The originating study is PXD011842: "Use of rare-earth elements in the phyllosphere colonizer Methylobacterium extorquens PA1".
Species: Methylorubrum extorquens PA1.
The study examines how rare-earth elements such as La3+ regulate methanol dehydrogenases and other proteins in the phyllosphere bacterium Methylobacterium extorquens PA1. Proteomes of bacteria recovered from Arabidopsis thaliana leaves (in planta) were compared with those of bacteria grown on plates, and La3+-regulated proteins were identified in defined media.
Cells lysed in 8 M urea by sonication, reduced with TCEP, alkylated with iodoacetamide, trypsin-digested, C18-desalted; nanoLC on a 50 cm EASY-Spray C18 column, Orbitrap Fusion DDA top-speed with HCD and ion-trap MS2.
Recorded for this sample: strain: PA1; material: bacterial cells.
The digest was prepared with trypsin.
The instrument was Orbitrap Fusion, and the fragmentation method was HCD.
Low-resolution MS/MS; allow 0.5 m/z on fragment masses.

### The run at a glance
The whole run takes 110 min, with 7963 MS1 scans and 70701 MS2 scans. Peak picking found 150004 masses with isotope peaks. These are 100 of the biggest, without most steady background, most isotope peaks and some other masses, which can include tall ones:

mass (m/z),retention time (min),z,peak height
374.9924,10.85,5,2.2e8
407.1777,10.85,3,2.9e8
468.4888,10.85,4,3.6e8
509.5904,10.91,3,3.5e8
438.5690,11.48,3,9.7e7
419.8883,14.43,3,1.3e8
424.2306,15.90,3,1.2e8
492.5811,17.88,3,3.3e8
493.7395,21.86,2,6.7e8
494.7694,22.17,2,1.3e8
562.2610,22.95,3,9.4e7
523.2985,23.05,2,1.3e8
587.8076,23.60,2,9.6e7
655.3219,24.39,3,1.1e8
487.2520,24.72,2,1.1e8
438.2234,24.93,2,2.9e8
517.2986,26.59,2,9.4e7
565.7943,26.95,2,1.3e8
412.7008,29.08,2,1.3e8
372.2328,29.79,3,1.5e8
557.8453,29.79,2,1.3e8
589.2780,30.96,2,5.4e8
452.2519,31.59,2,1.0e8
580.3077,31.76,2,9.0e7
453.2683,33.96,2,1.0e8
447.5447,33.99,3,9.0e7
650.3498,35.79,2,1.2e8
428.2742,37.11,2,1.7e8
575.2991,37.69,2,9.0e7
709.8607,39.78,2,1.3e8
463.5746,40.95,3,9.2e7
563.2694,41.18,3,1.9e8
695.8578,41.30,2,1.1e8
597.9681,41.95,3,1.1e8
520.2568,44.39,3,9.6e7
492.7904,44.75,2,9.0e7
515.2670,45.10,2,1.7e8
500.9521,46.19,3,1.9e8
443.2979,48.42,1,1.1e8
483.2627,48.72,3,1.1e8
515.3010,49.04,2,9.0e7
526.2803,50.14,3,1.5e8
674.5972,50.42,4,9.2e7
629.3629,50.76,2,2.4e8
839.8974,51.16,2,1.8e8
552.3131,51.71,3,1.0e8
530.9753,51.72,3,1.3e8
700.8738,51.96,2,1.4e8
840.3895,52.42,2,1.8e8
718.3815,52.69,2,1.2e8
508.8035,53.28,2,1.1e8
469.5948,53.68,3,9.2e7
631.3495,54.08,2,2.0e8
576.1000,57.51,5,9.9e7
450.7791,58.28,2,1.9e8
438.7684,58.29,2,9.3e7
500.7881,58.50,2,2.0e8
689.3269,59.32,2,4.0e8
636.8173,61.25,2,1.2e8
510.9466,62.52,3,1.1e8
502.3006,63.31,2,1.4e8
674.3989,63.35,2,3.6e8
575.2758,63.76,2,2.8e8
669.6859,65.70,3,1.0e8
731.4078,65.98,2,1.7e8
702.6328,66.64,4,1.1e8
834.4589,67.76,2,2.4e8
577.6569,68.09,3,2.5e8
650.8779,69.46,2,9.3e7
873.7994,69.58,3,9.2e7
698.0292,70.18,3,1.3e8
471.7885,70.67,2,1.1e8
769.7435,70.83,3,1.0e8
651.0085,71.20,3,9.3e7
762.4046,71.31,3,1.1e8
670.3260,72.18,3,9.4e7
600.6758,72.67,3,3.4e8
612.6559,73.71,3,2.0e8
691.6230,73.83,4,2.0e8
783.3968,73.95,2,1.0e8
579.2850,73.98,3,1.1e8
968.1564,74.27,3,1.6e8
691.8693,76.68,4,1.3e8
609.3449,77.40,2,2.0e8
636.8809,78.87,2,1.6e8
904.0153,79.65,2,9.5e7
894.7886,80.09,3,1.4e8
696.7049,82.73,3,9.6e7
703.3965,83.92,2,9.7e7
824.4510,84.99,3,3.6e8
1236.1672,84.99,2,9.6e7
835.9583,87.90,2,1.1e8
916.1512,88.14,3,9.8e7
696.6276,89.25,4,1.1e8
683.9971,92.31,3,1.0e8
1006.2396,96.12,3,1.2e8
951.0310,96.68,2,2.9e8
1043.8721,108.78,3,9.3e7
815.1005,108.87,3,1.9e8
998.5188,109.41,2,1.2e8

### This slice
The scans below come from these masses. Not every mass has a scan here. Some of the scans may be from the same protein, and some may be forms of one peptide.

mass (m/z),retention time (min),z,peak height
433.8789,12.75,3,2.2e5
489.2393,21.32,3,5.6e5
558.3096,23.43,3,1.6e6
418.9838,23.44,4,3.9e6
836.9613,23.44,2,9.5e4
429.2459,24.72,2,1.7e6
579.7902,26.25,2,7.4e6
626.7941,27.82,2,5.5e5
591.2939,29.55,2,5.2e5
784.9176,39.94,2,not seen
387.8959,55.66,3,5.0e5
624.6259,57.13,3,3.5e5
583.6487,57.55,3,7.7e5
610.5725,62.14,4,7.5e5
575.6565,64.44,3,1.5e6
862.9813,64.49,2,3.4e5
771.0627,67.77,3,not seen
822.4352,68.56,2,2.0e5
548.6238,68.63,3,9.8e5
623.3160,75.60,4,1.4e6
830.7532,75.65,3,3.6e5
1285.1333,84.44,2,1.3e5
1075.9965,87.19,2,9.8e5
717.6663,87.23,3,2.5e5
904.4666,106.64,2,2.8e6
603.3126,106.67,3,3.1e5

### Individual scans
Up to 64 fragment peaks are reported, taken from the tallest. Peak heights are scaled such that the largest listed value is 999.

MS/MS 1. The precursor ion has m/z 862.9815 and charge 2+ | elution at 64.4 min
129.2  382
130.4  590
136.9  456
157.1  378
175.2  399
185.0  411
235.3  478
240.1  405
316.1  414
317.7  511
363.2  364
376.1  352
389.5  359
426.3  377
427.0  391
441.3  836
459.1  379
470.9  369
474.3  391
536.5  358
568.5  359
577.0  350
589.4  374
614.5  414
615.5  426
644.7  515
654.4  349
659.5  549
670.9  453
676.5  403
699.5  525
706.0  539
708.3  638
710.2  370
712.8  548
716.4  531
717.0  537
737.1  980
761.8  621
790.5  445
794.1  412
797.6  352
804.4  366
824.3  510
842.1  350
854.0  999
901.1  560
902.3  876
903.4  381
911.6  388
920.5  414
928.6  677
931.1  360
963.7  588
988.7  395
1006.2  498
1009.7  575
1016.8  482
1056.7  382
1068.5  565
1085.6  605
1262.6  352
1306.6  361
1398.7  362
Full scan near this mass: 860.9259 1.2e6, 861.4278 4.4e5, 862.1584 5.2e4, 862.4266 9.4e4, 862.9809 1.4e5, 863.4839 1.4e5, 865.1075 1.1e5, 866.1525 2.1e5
Labelled peaks: a2 or y1-H2O 157.1, y1 175.2, y4 474.3, y6 716.4, b7 797.6, parent-H2O²⁺ 854.0, y8 928.6, b9 1009.7
Leading candidate: LAERDIVPDEIVSIR
Confidence in the match: 90%
Source protein: Molybdenum cofactor biosynthesis protein B (moaB, A0AAX3WHF0, Methylorubrum extorquens)

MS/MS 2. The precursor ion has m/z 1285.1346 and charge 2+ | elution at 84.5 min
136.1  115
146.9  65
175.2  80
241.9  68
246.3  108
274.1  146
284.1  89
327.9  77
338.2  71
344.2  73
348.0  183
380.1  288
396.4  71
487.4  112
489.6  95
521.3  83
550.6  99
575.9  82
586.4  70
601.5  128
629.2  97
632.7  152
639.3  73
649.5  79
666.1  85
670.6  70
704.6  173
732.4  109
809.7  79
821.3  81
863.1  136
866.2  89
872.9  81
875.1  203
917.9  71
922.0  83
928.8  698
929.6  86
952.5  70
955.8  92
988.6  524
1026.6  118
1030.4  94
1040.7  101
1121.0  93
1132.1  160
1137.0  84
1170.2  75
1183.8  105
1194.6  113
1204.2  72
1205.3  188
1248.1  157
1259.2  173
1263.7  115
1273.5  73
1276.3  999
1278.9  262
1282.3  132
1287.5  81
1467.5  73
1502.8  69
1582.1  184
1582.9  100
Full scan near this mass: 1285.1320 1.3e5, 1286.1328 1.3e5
Labelled peaks: none made
Leading candidate: not identified

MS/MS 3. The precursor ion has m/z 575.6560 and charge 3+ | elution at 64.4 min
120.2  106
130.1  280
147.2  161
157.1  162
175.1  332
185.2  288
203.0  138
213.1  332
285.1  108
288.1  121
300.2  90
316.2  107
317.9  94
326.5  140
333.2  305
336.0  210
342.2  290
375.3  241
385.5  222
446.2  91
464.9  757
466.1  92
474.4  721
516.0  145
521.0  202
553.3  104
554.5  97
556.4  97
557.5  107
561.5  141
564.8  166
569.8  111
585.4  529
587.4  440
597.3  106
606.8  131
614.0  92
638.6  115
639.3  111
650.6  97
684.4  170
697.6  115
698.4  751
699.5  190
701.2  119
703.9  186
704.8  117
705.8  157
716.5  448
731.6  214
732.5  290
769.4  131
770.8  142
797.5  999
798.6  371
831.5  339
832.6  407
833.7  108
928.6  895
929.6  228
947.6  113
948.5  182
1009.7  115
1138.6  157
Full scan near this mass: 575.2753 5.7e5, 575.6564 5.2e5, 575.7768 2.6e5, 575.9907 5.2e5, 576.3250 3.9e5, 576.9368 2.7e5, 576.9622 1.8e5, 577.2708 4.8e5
Same neutral mass as scan 1, in a different charge state and at about the same time. Recurring here: that scan's b7, y1, y4, y6 and y8.
Labelled peaks: a2 or y1-H2O 157.1, y1 175.1, b2 185.2, y3 375.3, y8²⁺ 464.9, y4 474.4, b5 585.4, y5 587.4, y12-H2O²⁺ 697.6, b6 698.4, y6 716.5, b7 797.5, b7 iso1 798.6, y7 831.5, y8 928.6, y8 iso1 929.6, b9 or y9-H2O 1009.7, b10 1138.6
Leading candidate: LAERDIVPDEIVSIR
Confidence in the match: 99%
Source protein: Molybdenum cofactor biosynthesis protein B (moaB, A0AAX3WHF0, Methylorubrum extorquens)

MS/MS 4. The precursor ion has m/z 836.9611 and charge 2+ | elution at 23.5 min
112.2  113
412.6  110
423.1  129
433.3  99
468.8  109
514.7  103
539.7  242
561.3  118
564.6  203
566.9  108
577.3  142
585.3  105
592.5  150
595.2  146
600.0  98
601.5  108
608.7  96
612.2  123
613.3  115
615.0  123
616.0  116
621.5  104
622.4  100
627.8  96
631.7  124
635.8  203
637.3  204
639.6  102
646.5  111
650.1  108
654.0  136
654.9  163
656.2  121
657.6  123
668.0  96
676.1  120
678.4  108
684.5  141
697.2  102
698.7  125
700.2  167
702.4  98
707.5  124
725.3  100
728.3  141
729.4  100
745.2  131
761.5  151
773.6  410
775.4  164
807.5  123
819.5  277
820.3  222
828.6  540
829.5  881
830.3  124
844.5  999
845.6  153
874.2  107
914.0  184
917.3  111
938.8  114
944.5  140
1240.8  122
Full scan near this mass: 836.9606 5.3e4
Labelled peaks: b3 433.3, b5 601.5, y8 829.5, y8 iso1 830.3, b7 844.5, b7 iso1 845.6, y9 944.5, y12 1240.8
Leading candidate: IYRPAKDPTQSGLAR
Confidence in the match: 98%
Source protein: ETC complex I subunit (BK022_03090, A0A1S1P4B8, Methylorubrum extorquens)

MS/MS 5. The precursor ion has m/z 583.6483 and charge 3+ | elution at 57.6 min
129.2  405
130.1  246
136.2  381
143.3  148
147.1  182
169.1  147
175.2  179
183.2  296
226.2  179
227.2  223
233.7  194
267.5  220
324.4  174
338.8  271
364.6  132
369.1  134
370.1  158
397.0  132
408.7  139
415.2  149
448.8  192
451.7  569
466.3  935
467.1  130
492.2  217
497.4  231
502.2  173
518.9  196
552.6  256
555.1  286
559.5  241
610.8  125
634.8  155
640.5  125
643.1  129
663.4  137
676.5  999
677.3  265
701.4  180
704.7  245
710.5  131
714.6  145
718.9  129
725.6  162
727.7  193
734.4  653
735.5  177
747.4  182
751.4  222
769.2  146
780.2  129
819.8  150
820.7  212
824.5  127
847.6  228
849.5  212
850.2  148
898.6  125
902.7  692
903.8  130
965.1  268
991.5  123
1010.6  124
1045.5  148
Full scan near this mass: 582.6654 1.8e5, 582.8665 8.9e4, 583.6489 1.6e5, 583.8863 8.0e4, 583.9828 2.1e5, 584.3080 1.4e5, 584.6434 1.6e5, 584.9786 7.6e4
Labelled peaks: y1 175.2, y8²⁺ 451.7, y4 466.3, y4 iso1 467.1, b6 663.4, y6 676.5, b7 734.4, b7 iso1 735.5, b8 847.6, y8 902.7, y8 iso1 903.8
Leading candidate: HEPGIEALPEPLPPPR
Confidence in the match: 99%
Source protein: histidine kinase (cckA, A0A2N9ARD8, Methylorubrum extorquens)

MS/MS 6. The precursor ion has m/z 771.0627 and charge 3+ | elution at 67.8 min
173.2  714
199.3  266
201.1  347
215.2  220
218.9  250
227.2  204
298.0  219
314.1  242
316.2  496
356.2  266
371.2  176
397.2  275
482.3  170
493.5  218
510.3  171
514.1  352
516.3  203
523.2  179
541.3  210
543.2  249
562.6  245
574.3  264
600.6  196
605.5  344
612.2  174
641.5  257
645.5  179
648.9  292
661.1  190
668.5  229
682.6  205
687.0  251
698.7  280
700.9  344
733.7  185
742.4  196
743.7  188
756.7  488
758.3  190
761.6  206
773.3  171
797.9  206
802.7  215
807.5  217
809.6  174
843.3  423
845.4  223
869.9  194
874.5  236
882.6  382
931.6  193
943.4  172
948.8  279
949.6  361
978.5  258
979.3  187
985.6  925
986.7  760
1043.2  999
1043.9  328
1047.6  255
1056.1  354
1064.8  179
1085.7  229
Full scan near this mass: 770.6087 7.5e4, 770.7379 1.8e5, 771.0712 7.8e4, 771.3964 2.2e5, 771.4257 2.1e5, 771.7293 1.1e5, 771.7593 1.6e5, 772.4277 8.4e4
Labelled peaks: a2 199.3, b2 227.2, b3 356.2, y4 605.5, b7 698.7, y5 or y19³⁺ 733.7, y13²⁺ 807.5, y7-H2O 931.6, y16²⁺ 943.4, y7 949.6, y17²⁺ 978.5, y18²⁺ 1043.2
Leading candidate: LLEAAAEAHEDLVDTKPFWR
Confidence in the match: 90%
Source protein: CYTH and CHAD domain-containing protein (KEC54_17085, A0AAX3WC75, Methylorubrum extorquens)

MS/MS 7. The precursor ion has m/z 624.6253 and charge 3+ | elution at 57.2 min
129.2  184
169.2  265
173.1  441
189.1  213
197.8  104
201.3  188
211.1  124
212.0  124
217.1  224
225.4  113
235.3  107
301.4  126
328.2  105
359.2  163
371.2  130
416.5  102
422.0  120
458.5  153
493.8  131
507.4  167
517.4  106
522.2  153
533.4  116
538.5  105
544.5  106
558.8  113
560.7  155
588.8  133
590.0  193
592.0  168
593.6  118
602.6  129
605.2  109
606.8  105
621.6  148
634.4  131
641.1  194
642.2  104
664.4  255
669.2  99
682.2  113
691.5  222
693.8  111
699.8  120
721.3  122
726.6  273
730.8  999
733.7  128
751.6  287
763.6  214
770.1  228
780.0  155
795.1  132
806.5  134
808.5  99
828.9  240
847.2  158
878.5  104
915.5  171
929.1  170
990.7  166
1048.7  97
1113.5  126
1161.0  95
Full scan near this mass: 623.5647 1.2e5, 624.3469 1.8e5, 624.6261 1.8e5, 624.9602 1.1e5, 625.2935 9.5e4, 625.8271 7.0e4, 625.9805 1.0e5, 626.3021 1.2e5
Labelled peaks: b2 217.1, y4 522.2, b11²⁺ 605.2, y6 664.4, y12²⁺ 682.2, y13²⁺ 730.8, y7 751.6, y14²⁺ 780.0, b9 990.7
Leading candidate: SEPVPLHDDMSAAEAFR
Confidence in the match: 99%
Source protein: CYTH and CHAD domain-containing protein (KEC54_17085, A0AAX3WC75, Methylorubrum extorquens)

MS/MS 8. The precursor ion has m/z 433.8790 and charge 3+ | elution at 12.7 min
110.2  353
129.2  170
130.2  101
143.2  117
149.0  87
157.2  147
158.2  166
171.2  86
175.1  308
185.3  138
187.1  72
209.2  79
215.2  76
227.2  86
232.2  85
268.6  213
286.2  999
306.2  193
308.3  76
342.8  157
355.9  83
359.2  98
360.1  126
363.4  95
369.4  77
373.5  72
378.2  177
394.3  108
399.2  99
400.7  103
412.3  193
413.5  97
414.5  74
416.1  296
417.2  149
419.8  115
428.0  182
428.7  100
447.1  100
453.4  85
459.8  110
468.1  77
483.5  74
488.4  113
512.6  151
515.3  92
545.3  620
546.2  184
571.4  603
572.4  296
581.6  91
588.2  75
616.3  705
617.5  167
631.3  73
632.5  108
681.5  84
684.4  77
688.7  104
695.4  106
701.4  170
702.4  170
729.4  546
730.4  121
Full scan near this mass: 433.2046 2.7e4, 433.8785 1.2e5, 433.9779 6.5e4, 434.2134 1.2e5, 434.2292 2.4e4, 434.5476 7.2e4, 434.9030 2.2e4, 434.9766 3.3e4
Labelled peaks: imm(H) 110.2, y1-NH3 158.2, y1 175.1, b2-NH3 227.2, y4²⁺ 286.2, y2 306.2, y5²⁺ 342.8, b3 359.2, y6-H2O²⁺ 369.4, y6²⁺ 378.2, parent-H2O³⁺ 428.0, b5 545.3, b5 iso1 546.2, y4 571.4, y4 iso1 572.4, b6 616.3, b6 iso1 617.5, y5 684.4, b7 729.4, b7 iso1 730.4
Leading candidate: SRDADALHQMR
Confidence in the match: 99%
Source protein: CYTH and CHAD domain-containing protein (KEC54_17085, A0AAX3WC75, Methylorubrum extorquens)

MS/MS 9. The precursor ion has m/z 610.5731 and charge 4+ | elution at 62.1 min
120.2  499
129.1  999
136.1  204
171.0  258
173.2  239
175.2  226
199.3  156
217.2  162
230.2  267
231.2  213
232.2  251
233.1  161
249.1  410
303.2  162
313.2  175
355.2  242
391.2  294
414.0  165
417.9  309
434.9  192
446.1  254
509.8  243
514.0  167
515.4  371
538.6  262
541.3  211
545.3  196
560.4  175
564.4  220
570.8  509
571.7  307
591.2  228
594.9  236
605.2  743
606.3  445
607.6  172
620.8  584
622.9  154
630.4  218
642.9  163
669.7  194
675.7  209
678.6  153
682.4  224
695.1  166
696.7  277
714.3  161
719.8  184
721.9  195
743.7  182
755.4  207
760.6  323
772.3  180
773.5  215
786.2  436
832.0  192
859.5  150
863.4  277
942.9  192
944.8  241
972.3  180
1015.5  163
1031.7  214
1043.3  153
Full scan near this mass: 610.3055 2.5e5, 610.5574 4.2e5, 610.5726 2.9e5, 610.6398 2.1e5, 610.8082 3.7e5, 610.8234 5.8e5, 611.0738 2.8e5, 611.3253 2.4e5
Compared with scan 6, this peptide measures about 128.10 Da heavier. Shared peaks include that scan's y4, y16²⁺ and y18²⁺. Moved by the same mass: that scan's b2 to 355.2 (b3 here).
Labelled peaks: imm(F) 120.2, y1 175.2, y4²⁺ 303.2, b3 355.2, b8²⁺ 414.0, y6²⁺ 417.9, y12³⁺ 515.4, y4 605.2, b13²⁺ 696.7, y12²⁺ 772.3, y16²⁺ 942.9, y18²⁺ 1043.3
Leading candidate: KLLEAAAEAHEDLVDTKPFWR
Confidence in the match: 90%
Source protein: CYTH and CHAD domain-containing protein (KEC54_17085, A0AAX3WC75, Methylorubrum extorquens)

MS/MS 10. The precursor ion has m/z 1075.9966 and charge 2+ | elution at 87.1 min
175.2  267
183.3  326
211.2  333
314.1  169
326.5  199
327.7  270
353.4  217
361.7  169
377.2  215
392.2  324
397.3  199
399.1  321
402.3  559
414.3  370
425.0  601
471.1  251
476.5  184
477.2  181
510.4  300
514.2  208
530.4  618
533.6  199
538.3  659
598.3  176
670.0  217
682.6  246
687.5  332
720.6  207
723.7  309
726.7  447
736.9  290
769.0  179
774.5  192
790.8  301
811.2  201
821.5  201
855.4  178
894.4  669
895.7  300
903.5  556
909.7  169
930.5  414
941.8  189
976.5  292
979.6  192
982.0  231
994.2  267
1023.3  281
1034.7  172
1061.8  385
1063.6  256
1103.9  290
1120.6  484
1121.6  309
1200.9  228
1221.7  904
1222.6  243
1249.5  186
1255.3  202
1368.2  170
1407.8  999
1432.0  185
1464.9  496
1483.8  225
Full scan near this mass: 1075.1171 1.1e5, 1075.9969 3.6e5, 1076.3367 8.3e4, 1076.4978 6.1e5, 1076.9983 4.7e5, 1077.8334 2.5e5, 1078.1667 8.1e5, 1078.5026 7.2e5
Labelled peaks: y1 175.2, y3 402.3, y4 530.4, b5-H2O 538.3, b6 687.5, y6 774.5, y16²⁺ 903.5, b8 930.5, y8 976.5, y9 1063.6, y10 1120.6, y10 iso1 1121.6, y11 1221.7, y11 iso1 1222.6, y12 1407.8, y13 1464.9
Leading candidate: ETDPLMGWTGSSDMLQQVR
Confidence in the match: 99%
Source protein: ETC complex I subunit (BK022_03090, A0A1S1P4B8, Methylorubrum extorquens)

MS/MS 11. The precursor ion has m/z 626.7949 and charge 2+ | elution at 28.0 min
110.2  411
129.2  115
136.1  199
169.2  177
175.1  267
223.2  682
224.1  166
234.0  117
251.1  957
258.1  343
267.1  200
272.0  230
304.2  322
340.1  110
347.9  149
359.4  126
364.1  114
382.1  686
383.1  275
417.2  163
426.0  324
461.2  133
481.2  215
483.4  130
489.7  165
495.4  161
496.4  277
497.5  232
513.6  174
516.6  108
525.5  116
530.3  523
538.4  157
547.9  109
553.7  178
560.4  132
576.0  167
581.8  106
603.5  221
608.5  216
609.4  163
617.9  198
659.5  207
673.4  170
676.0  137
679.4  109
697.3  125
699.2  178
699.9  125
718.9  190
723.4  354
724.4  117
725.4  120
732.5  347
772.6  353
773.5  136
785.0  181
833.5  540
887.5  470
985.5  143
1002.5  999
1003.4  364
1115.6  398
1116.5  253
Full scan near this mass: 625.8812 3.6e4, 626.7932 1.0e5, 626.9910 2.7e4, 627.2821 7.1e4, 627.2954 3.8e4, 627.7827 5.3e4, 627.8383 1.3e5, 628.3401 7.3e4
Labelled peaks: y1 175.1, a2 223.2, b2 251.1, y2 304.2, b4 481.2, y4 530.3, parent-H2O²⁺ 617.9, y5 659.5, b6 723.4, b6 iso1 724.4, y6 772.6, y6 iso1 773.5, y7 887.5, y8-NH3 985.5, y8 1002.5, y8 iso1 1003.4, y9 1115.6, y9 iso1 1116.5
Leading candidate: HLDDLEPEER
Confidence in the match: 99%
Source protein: CYTH and CHAD domain-containing protein (KEC54_17085, A0AAX3WC75, Methylorubrum extorquens)

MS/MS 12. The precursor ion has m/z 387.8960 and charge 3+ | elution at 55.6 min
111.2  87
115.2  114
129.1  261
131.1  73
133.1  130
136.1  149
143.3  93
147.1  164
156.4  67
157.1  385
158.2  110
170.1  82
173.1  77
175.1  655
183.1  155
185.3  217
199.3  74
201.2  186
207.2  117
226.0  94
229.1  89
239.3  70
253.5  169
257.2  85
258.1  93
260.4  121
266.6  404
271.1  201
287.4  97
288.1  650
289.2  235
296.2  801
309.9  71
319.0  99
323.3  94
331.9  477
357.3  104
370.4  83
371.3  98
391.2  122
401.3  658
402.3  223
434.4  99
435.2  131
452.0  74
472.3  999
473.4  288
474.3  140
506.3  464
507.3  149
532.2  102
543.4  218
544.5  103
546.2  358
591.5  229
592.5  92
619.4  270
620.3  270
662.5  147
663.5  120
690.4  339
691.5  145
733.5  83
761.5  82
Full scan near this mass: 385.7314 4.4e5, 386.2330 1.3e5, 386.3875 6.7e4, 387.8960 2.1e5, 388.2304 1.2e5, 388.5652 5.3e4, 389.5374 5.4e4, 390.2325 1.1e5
Labelled peaks: imm(Y) 136.1, y1-H2O 157.1, y1 175.1, y3²⁺ 201.2, a2 207.2, y2-NH3 271.1, y2 288.1, y8³⁺ 309.9, b3 391.2, y3 401.3, y3 iso1 402.3, y4 472.3, y4 iso1 473.4, b4 506.3, b4 iso1 507.3, y5 543.4, y5 iso1 544.5, y9²⁺ 546.2, b5 619.4, b6 690.4, b6 iso1 691.5
Leading candidate: AYRDLAALLR
Confidence in the match: 99%
Source protein: CYTH and CHAD domain-containing protein (KEC54_17085, A0AAX3WC75, Methylorubrum extorquens)

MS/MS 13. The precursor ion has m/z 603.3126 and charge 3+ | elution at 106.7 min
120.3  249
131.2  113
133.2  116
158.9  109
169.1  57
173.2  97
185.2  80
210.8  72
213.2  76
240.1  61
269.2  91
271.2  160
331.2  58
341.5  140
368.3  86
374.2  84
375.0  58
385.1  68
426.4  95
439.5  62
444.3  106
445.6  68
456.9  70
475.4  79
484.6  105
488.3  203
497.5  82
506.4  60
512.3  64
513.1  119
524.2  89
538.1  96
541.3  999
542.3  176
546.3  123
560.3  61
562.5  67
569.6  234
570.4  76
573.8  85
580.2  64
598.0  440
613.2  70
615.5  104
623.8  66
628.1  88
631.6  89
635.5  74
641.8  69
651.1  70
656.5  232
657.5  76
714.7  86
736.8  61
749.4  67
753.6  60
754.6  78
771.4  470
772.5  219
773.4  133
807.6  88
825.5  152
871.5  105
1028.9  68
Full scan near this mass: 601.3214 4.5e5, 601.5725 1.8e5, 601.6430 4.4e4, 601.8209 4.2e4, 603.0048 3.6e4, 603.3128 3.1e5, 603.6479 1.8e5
Labelled peaks: imm(F) 120.3, a2 131.2, b2 158.9, y5²⁺ 271.2, y3 331.2, y4 444.3, b5-H2O 488.3, b5 506.4, y5 541.3, y5 iso1 542.3, y11-H2O²⁺ 569.6, b6-H2O 635.5, y6 656.5, y6 iso1 657.5, y7 771.4, y7 iso1 772.5, y15²⁺ or b8 825.5
Leading candidate: SAFSLFGDLVDDPLGVR
Confidence in the match: 99%
Source protein: CYTH and CHAD domain-containing protein (KEC54_17085, A0AAX3WC75, Methylorubrum extorquens)

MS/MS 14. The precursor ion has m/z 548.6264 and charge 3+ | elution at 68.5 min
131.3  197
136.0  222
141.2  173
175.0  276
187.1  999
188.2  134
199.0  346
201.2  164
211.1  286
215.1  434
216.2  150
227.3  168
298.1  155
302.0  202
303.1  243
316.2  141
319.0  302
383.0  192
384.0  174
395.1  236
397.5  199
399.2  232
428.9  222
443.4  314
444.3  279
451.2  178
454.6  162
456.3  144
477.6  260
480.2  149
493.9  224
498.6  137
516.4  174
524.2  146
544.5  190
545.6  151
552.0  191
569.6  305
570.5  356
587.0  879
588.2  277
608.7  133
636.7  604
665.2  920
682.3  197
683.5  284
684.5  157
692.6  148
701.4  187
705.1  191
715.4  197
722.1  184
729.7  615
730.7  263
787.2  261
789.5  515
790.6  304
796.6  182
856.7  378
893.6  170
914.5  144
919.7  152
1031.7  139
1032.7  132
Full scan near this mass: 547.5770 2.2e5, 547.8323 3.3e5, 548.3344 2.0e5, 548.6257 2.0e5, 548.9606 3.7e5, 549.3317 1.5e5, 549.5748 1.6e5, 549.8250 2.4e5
Labelled peaks: y1 175.0, a2 187.1, b2 215.1, y2 303.1, b3 316.2, b4-H2O or y6²⁺ 395.1, y8²⁺ 516.4, b5-H2O or b10-H2O²⁺ 524.2, y9²⁺ 552.0, y11²⁺ 665.2, y12²⁺ 715.4, y6 789.5, y6 iso1 790.6, y8 1031.7
Leading candidate: DVTPEAIEPLFEKR
Confidence in the match: 99%
Source protein: Molybdenum cofactor biosynthesis protein B (moaB, A0AAX3WHF0, Methylorubrum extorquens)

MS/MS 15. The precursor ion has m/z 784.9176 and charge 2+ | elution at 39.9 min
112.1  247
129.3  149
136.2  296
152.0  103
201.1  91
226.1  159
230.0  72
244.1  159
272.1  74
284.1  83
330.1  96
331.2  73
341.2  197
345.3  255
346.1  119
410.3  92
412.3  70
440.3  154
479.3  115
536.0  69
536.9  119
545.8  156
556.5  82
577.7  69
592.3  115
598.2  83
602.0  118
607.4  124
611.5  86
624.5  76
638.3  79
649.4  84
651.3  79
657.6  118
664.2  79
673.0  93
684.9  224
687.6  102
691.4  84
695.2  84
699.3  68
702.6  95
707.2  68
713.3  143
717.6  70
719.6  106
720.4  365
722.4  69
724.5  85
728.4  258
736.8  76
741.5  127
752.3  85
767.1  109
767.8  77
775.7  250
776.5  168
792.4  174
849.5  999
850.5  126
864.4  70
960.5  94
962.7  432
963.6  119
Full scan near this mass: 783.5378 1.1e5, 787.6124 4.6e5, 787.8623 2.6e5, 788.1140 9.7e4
Labelled peaks: imm(Y) 136.2, b2 201.1, b4 479.3, b5 607.4, y12²⁺ 684.9, y6 691.4, b6 720.4, y7 792.4, y8 849.5, y8 iso1 850.5, y9 962.7, y9 iso1 963.6
Leading candidate: ISYDKIGTSTLQSR
Confidence in the match: 99%
Source protein: Molybdenum cofactor biosynthesis protein B (moaB, A0AAX3WHF0, Methylorubrum extorquens)

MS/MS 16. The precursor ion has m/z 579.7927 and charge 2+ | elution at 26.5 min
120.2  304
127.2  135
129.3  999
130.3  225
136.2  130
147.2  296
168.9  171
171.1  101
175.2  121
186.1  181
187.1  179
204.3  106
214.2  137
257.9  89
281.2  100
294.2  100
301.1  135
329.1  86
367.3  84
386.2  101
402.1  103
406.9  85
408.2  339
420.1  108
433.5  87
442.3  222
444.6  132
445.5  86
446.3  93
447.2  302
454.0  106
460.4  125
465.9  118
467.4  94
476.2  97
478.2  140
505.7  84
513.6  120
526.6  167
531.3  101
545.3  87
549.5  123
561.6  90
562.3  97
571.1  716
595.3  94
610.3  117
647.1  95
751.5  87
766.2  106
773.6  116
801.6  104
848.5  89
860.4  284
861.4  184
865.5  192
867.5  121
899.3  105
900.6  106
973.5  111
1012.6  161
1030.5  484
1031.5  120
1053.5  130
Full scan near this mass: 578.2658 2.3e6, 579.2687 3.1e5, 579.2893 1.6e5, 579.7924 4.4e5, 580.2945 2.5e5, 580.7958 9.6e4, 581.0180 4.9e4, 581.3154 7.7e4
Labelled peaks: imm(F) 120.2, y1-H2O 129.3, imm(Y) 136.2, y1 147.2, b2 186.1, b3-H2O 281.2, y2 294.2, b4 386.2, y3 408.2, b5-H2O 531.3, b5 549.5, parent-H2O²⁺ 571.1, y5 610.3, b7 751.5, y6 773.6, b8-NH3 848.5, y7 860.4, y7 iso1 861.4, b8 865.5, y8 973.5, b9 1012.6, y9 1030.5, y9 iso1 1031.5
Leading candidate: KGLSYSDNFK
Confidence in the match: 99%
Source protein: ETC complex I subunit (BK022_03090, A0A1S1P4B8, Methylorubrum extorquens)

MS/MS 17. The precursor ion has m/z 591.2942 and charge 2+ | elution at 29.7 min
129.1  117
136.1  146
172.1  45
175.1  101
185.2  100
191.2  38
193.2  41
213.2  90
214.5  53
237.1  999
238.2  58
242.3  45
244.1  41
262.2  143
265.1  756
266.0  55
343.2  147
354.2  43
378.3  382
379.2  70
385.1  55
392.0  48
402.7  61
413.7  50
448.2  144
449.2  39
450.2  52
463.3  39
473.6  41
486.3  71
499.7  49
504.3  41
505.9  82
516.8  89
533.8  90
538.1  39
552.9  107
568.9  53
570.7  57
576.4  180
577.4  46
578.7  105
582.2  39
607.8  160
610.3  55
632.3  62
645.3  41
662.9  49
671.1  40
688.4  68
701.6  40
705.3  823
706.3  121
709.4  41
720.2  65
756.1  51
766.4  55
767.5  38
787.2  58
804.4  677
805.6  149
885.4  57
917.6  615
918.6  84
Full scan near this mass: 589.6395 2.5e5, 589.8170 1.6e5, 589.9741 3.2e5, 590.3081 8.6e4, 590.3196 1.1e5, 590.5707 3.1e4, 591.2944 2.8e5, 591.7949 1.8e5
Labelled peaks: imm(Y) 136.1, y1 175.1, a2 237.1, y2-H2O 244.1, y2 262.2, b2 265.1, b3 378.3, b3 iso1 379.2, y4 448.2, y5 576.4, y5 iso1 577.4, y6-NH3 688.4, y6 705.3, y6 iso1 706.3, y7 804.4, y8 917.6, y8 iso1 918.6
Leading candidate: TYLVEQGESR
Confidence in the match: 99%
Source protein: CYTH and CHAD domain-containing protein (KEC54_17085, A0AAX3WC75, Methylorubrum extorquens)

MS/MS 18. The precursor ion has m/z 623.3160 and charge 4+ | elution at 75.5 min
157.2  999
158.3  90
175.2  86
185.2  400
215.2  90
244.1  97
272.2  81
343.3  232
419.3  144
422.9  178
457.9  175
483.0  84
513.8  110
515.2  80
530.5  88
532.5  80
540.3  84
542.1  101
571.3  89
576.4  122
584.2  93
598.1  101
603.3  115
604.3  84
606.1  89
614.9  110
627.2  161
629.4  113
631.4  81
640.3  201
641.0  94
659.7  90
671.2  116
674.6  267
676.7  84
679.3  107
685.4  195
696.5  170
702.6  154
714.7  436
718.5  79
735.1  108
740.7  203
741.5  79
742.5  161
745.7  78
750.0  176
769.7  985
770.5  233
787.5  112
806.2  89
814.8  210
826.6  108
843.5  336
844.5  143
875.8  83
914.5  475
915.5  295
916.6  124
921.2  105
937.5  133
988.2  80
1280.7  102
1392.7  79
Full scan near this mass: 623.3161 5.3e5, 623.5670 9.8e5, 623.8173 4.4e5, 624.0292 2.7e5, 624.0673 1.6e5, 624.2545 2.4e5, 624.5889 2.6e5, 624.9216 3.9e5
Labelled peaks: a2 or y1-H2O 157.2, y1 175.2, b2 185.2, b3 272.2, y5²⁺ 343.3, y3 419.3, y8²⁺ 457.9, y5 685.4, y20³⁺ or y14-H2O²⁺ 740.7, y6 742.5, y21³⁺ 769.7, y15²⁺ 806.2, y7 843.5, y7 iso1 844.5, y8 914.5, y8 iso1 915.5
Leading candidate: ALSDLQDHLGALNDIATGHELMR
Confidence in the match: 99%
Source protein: CYTH and CHAD domain-containing protein (KEC54_17085, A0AAX3WC75, Methylorubrum extorquens)

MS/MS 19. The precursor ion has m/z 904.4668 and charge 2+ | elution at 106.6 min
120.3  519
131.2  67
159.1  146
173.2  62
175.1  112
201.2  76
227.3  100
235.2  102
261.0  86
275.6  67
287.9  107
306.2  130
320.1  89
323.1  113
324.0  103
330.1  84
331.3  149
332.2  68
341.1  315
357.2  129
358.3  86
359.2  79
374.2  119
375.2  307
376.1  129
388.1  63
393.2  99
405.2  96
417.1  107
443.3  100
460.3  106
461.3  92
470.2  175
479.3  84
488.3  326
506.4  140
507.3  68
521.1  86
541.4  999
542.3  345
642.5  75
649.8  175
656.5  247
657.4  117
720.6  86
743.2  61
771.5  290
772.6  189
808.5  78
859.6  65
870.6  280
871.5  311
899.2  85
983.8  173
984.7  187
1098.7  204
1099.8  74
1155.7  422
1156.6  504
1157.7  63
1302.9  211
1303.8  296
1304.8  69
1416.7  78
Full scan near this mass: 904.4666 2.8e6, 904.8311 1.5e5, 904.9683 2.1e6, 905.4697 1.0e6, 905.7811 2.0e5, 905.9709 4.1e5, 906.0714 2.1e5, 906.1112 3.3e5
Same neutral mass as scan 13, in a different charge state and at about the same time. Recurring here: scan 13's b2, b5, y3, y5, y6 and y7.
Labelled peaks: imm(F) 120.3, a2 131.2, b2 159.1, y1 175.1, b3 306.2, y3 331.3, b4-H2O 375.2, b4 393.2, b5-H2O 488.3, b5 506.4, y5 541.4, y5 iso1 542.3, y6 656.5, y6 iso1 657.4, y7 771.5, y7 iso1 772.6, y8 870.6, y9 983.8, y10 1098.7, y10 iso1 1099.8, y11 1155.7, y12 1302.9
Leading candidate: SAFSLFGDLVDDPLGVR
Confidence in the match: 99%
Source protein: CYTH and CHAD domain-containing protein (KEC54_17085, A0AAX3WC75, Methylorubrum extorquens)

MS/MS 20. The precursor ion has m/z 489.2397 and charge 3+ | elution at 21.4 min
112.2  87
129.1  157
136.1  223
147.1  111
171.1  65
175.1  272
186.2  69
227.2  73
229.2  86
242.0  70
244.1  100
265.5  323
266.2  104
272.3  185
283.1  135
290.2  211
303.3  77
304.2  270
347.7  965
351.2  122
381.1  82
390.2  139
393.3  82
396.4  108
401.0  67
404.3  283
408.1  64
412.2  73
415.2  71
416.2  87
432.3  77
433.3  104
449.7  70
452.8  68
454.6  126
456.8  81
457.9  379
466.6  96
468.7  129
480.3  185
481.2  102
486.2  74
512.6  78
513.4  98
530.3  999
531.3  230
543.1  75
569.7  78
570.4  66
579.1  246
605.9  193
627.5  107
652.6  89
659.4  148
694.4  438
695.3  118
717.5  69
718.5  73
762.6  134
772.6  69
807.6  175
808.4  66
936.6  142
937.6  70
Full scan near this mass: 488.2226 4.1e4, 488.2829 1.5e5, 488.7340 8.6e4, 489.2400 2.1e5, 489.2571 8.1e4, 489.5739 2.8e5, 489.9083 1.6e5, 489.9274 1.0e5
Relative to scan 11, this peptide measures about 213.12 Da heavier. Shared peaks include scan 11's y1, y2, y4, y5 and y6. Shifted by that mass: scan 11's b4 to 694.4 (b6 here), b6 to 936.6 (b8 here).
Labelled peaks: y1 175.1, a2 186.2, y4²⁺ 265.5, b5²⁺ 290.2, y2 304.2, b6²⁺ 347.7, b3 351.2, b7²⁺ 404.3, y3-H2O 415.2, y3-NH3 416.2, y3 433.3, b8²⁺ 468.7, y4-NH3 513.4, y4 530.3, y4 iso1 531.3, y5 659.4, b6 694.4, b6 iso1 695.3, y6 772.6, b7 807.6, b7 iso1 808.4, b8 936.6, b8 iso1 937.6
Leading candidate: GRHLDDLEPEER
Confidence in the match: 99%
Source protein: CYTH and CHAD domain-containing protein (KEC54_17085, A0AAX3WC75, Methylorubrum extorquens)

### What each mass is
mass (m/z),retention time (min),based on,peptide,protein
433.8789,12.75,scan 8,SRDADALHQMR,CYTH and CHAD domain-containing protein (A0AAX3WC75)
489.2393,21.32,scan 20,GRHLDDLEPEER,CYTH and CHAD domain-containing protein (A0AAX3WC75)
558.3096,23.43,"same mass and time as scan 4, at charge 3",IYRPAKDPTQSGLAR,ETC complex I subunit (A0A1S1P4B8)
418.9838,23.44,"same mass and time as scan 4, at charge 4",IYRPAKDPTQSGLAR,ETC complex I subunit (A0A1S1P4B8)
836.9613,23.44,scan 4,IYRPAKDPTQSGLAR,ETC complex I subunit (A0A1S1P4B8)
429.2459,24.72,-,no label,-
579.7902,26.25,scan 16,KGLSYSDNFK,ETC complex I subunit (A0A1S1P4B8)
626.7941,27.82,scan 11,HLDDLEPEER,CYTH and CHAD domain-containing protein (A0AAX3WC75)
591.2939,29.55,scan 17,TYLVEQGESR,CYTH and CHAD domain-containing protein (A0AAX3WC75)
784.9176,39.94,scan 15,ISYDKIGTSTLQSR,moaB
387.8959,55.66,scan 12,AYRDLAALLR,CYTH and CHAD domain-containing protein (A0AAX3WC75)
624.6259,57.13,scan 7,SEPVPLHDDMSAAEAFR,CYTH and CHAD domain-containing protein (A0AAX3WC75)
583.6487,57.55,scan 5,HEPGIEALPEPLPPPR,cckA
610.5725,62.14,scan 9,KLLEAAAEAHEDLVDTKPFWR,CYTH and CHAD domain-containing protein (A0AAX3WC75)
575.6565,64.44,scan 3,LAERDIVPDEIVSIR,moaB
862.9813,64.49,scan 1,LAERDIVPDEIVSIR,moaB
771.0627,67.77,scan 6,LLEAAAEAHEDLVDTKPFWR,CYTH and CHAD domain-containing protein (A0AAX3WC75)
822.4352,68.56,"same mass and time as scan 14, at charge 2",DVTPEAIEPLFEKR,moaB
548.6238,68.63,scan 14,DVTPEAIEPLFEKR,moaB
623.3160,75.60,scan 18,ALSDLQDHLGALNDIATGHELMR,CYTH and CHAD domain-containing protein (A0AAX3WC75)
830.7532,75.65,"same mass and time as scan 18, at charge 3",ALSDLQDHLGALNDIATGHELMR,CYTH and CHAD domain-containing protein (A0AAX3WC75)
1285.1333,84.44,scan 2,no label,-
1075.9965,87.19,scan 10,ETDPLMGWTGSSDMLQQVR,ETC complex I subunit (A0A1S1P4B8)
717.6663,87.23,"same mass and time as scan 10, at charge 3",ETDPLMGWTGSSDMLQQVR,ETC complex I subunit (A0A1S1P4B8)
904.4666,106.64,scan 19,SAFSLFGDLVDDPLGVR,CYTH and CHAD domain-containing protein (A0AAX3WC75)
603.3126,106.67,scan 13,SAFSLFGDLVDDPLGVR,CYTH and CHAD domain-containing protein (A0AAX3WC75)

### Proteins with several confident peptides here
- Scans 1, 3, 14 and 15: 3 peptides of Molybdenum cofactor biosynthesis protein B (moaB, A0AAX3WHF0, Methylorubrum extorquens). These scans cover residues 46-60, 87-100 and 111-124 of its 185 residues.
- Scans 4, 10 and 16: 3 peptides of ETC complex I subunit (BK022_03090, A0A1S1P4B8, Methylorubrum extorquens). These scans cover residues 6-20, 35-53 and 85-94 of its 103 residues.
- Scans 6, 7, 8, 9, 11, 12, 13, 17, 18, 19 and 20: 10 peptides of CYTH and CHAD domain-containing protein (KEC54_17085, A0AAX3WC75, Methylorubrum extorquens). These scans cover residues 124-133, 208-224, 244-254, 262-278, 331-340, 395-406, 442-464 and 492-512 of its 512 residues.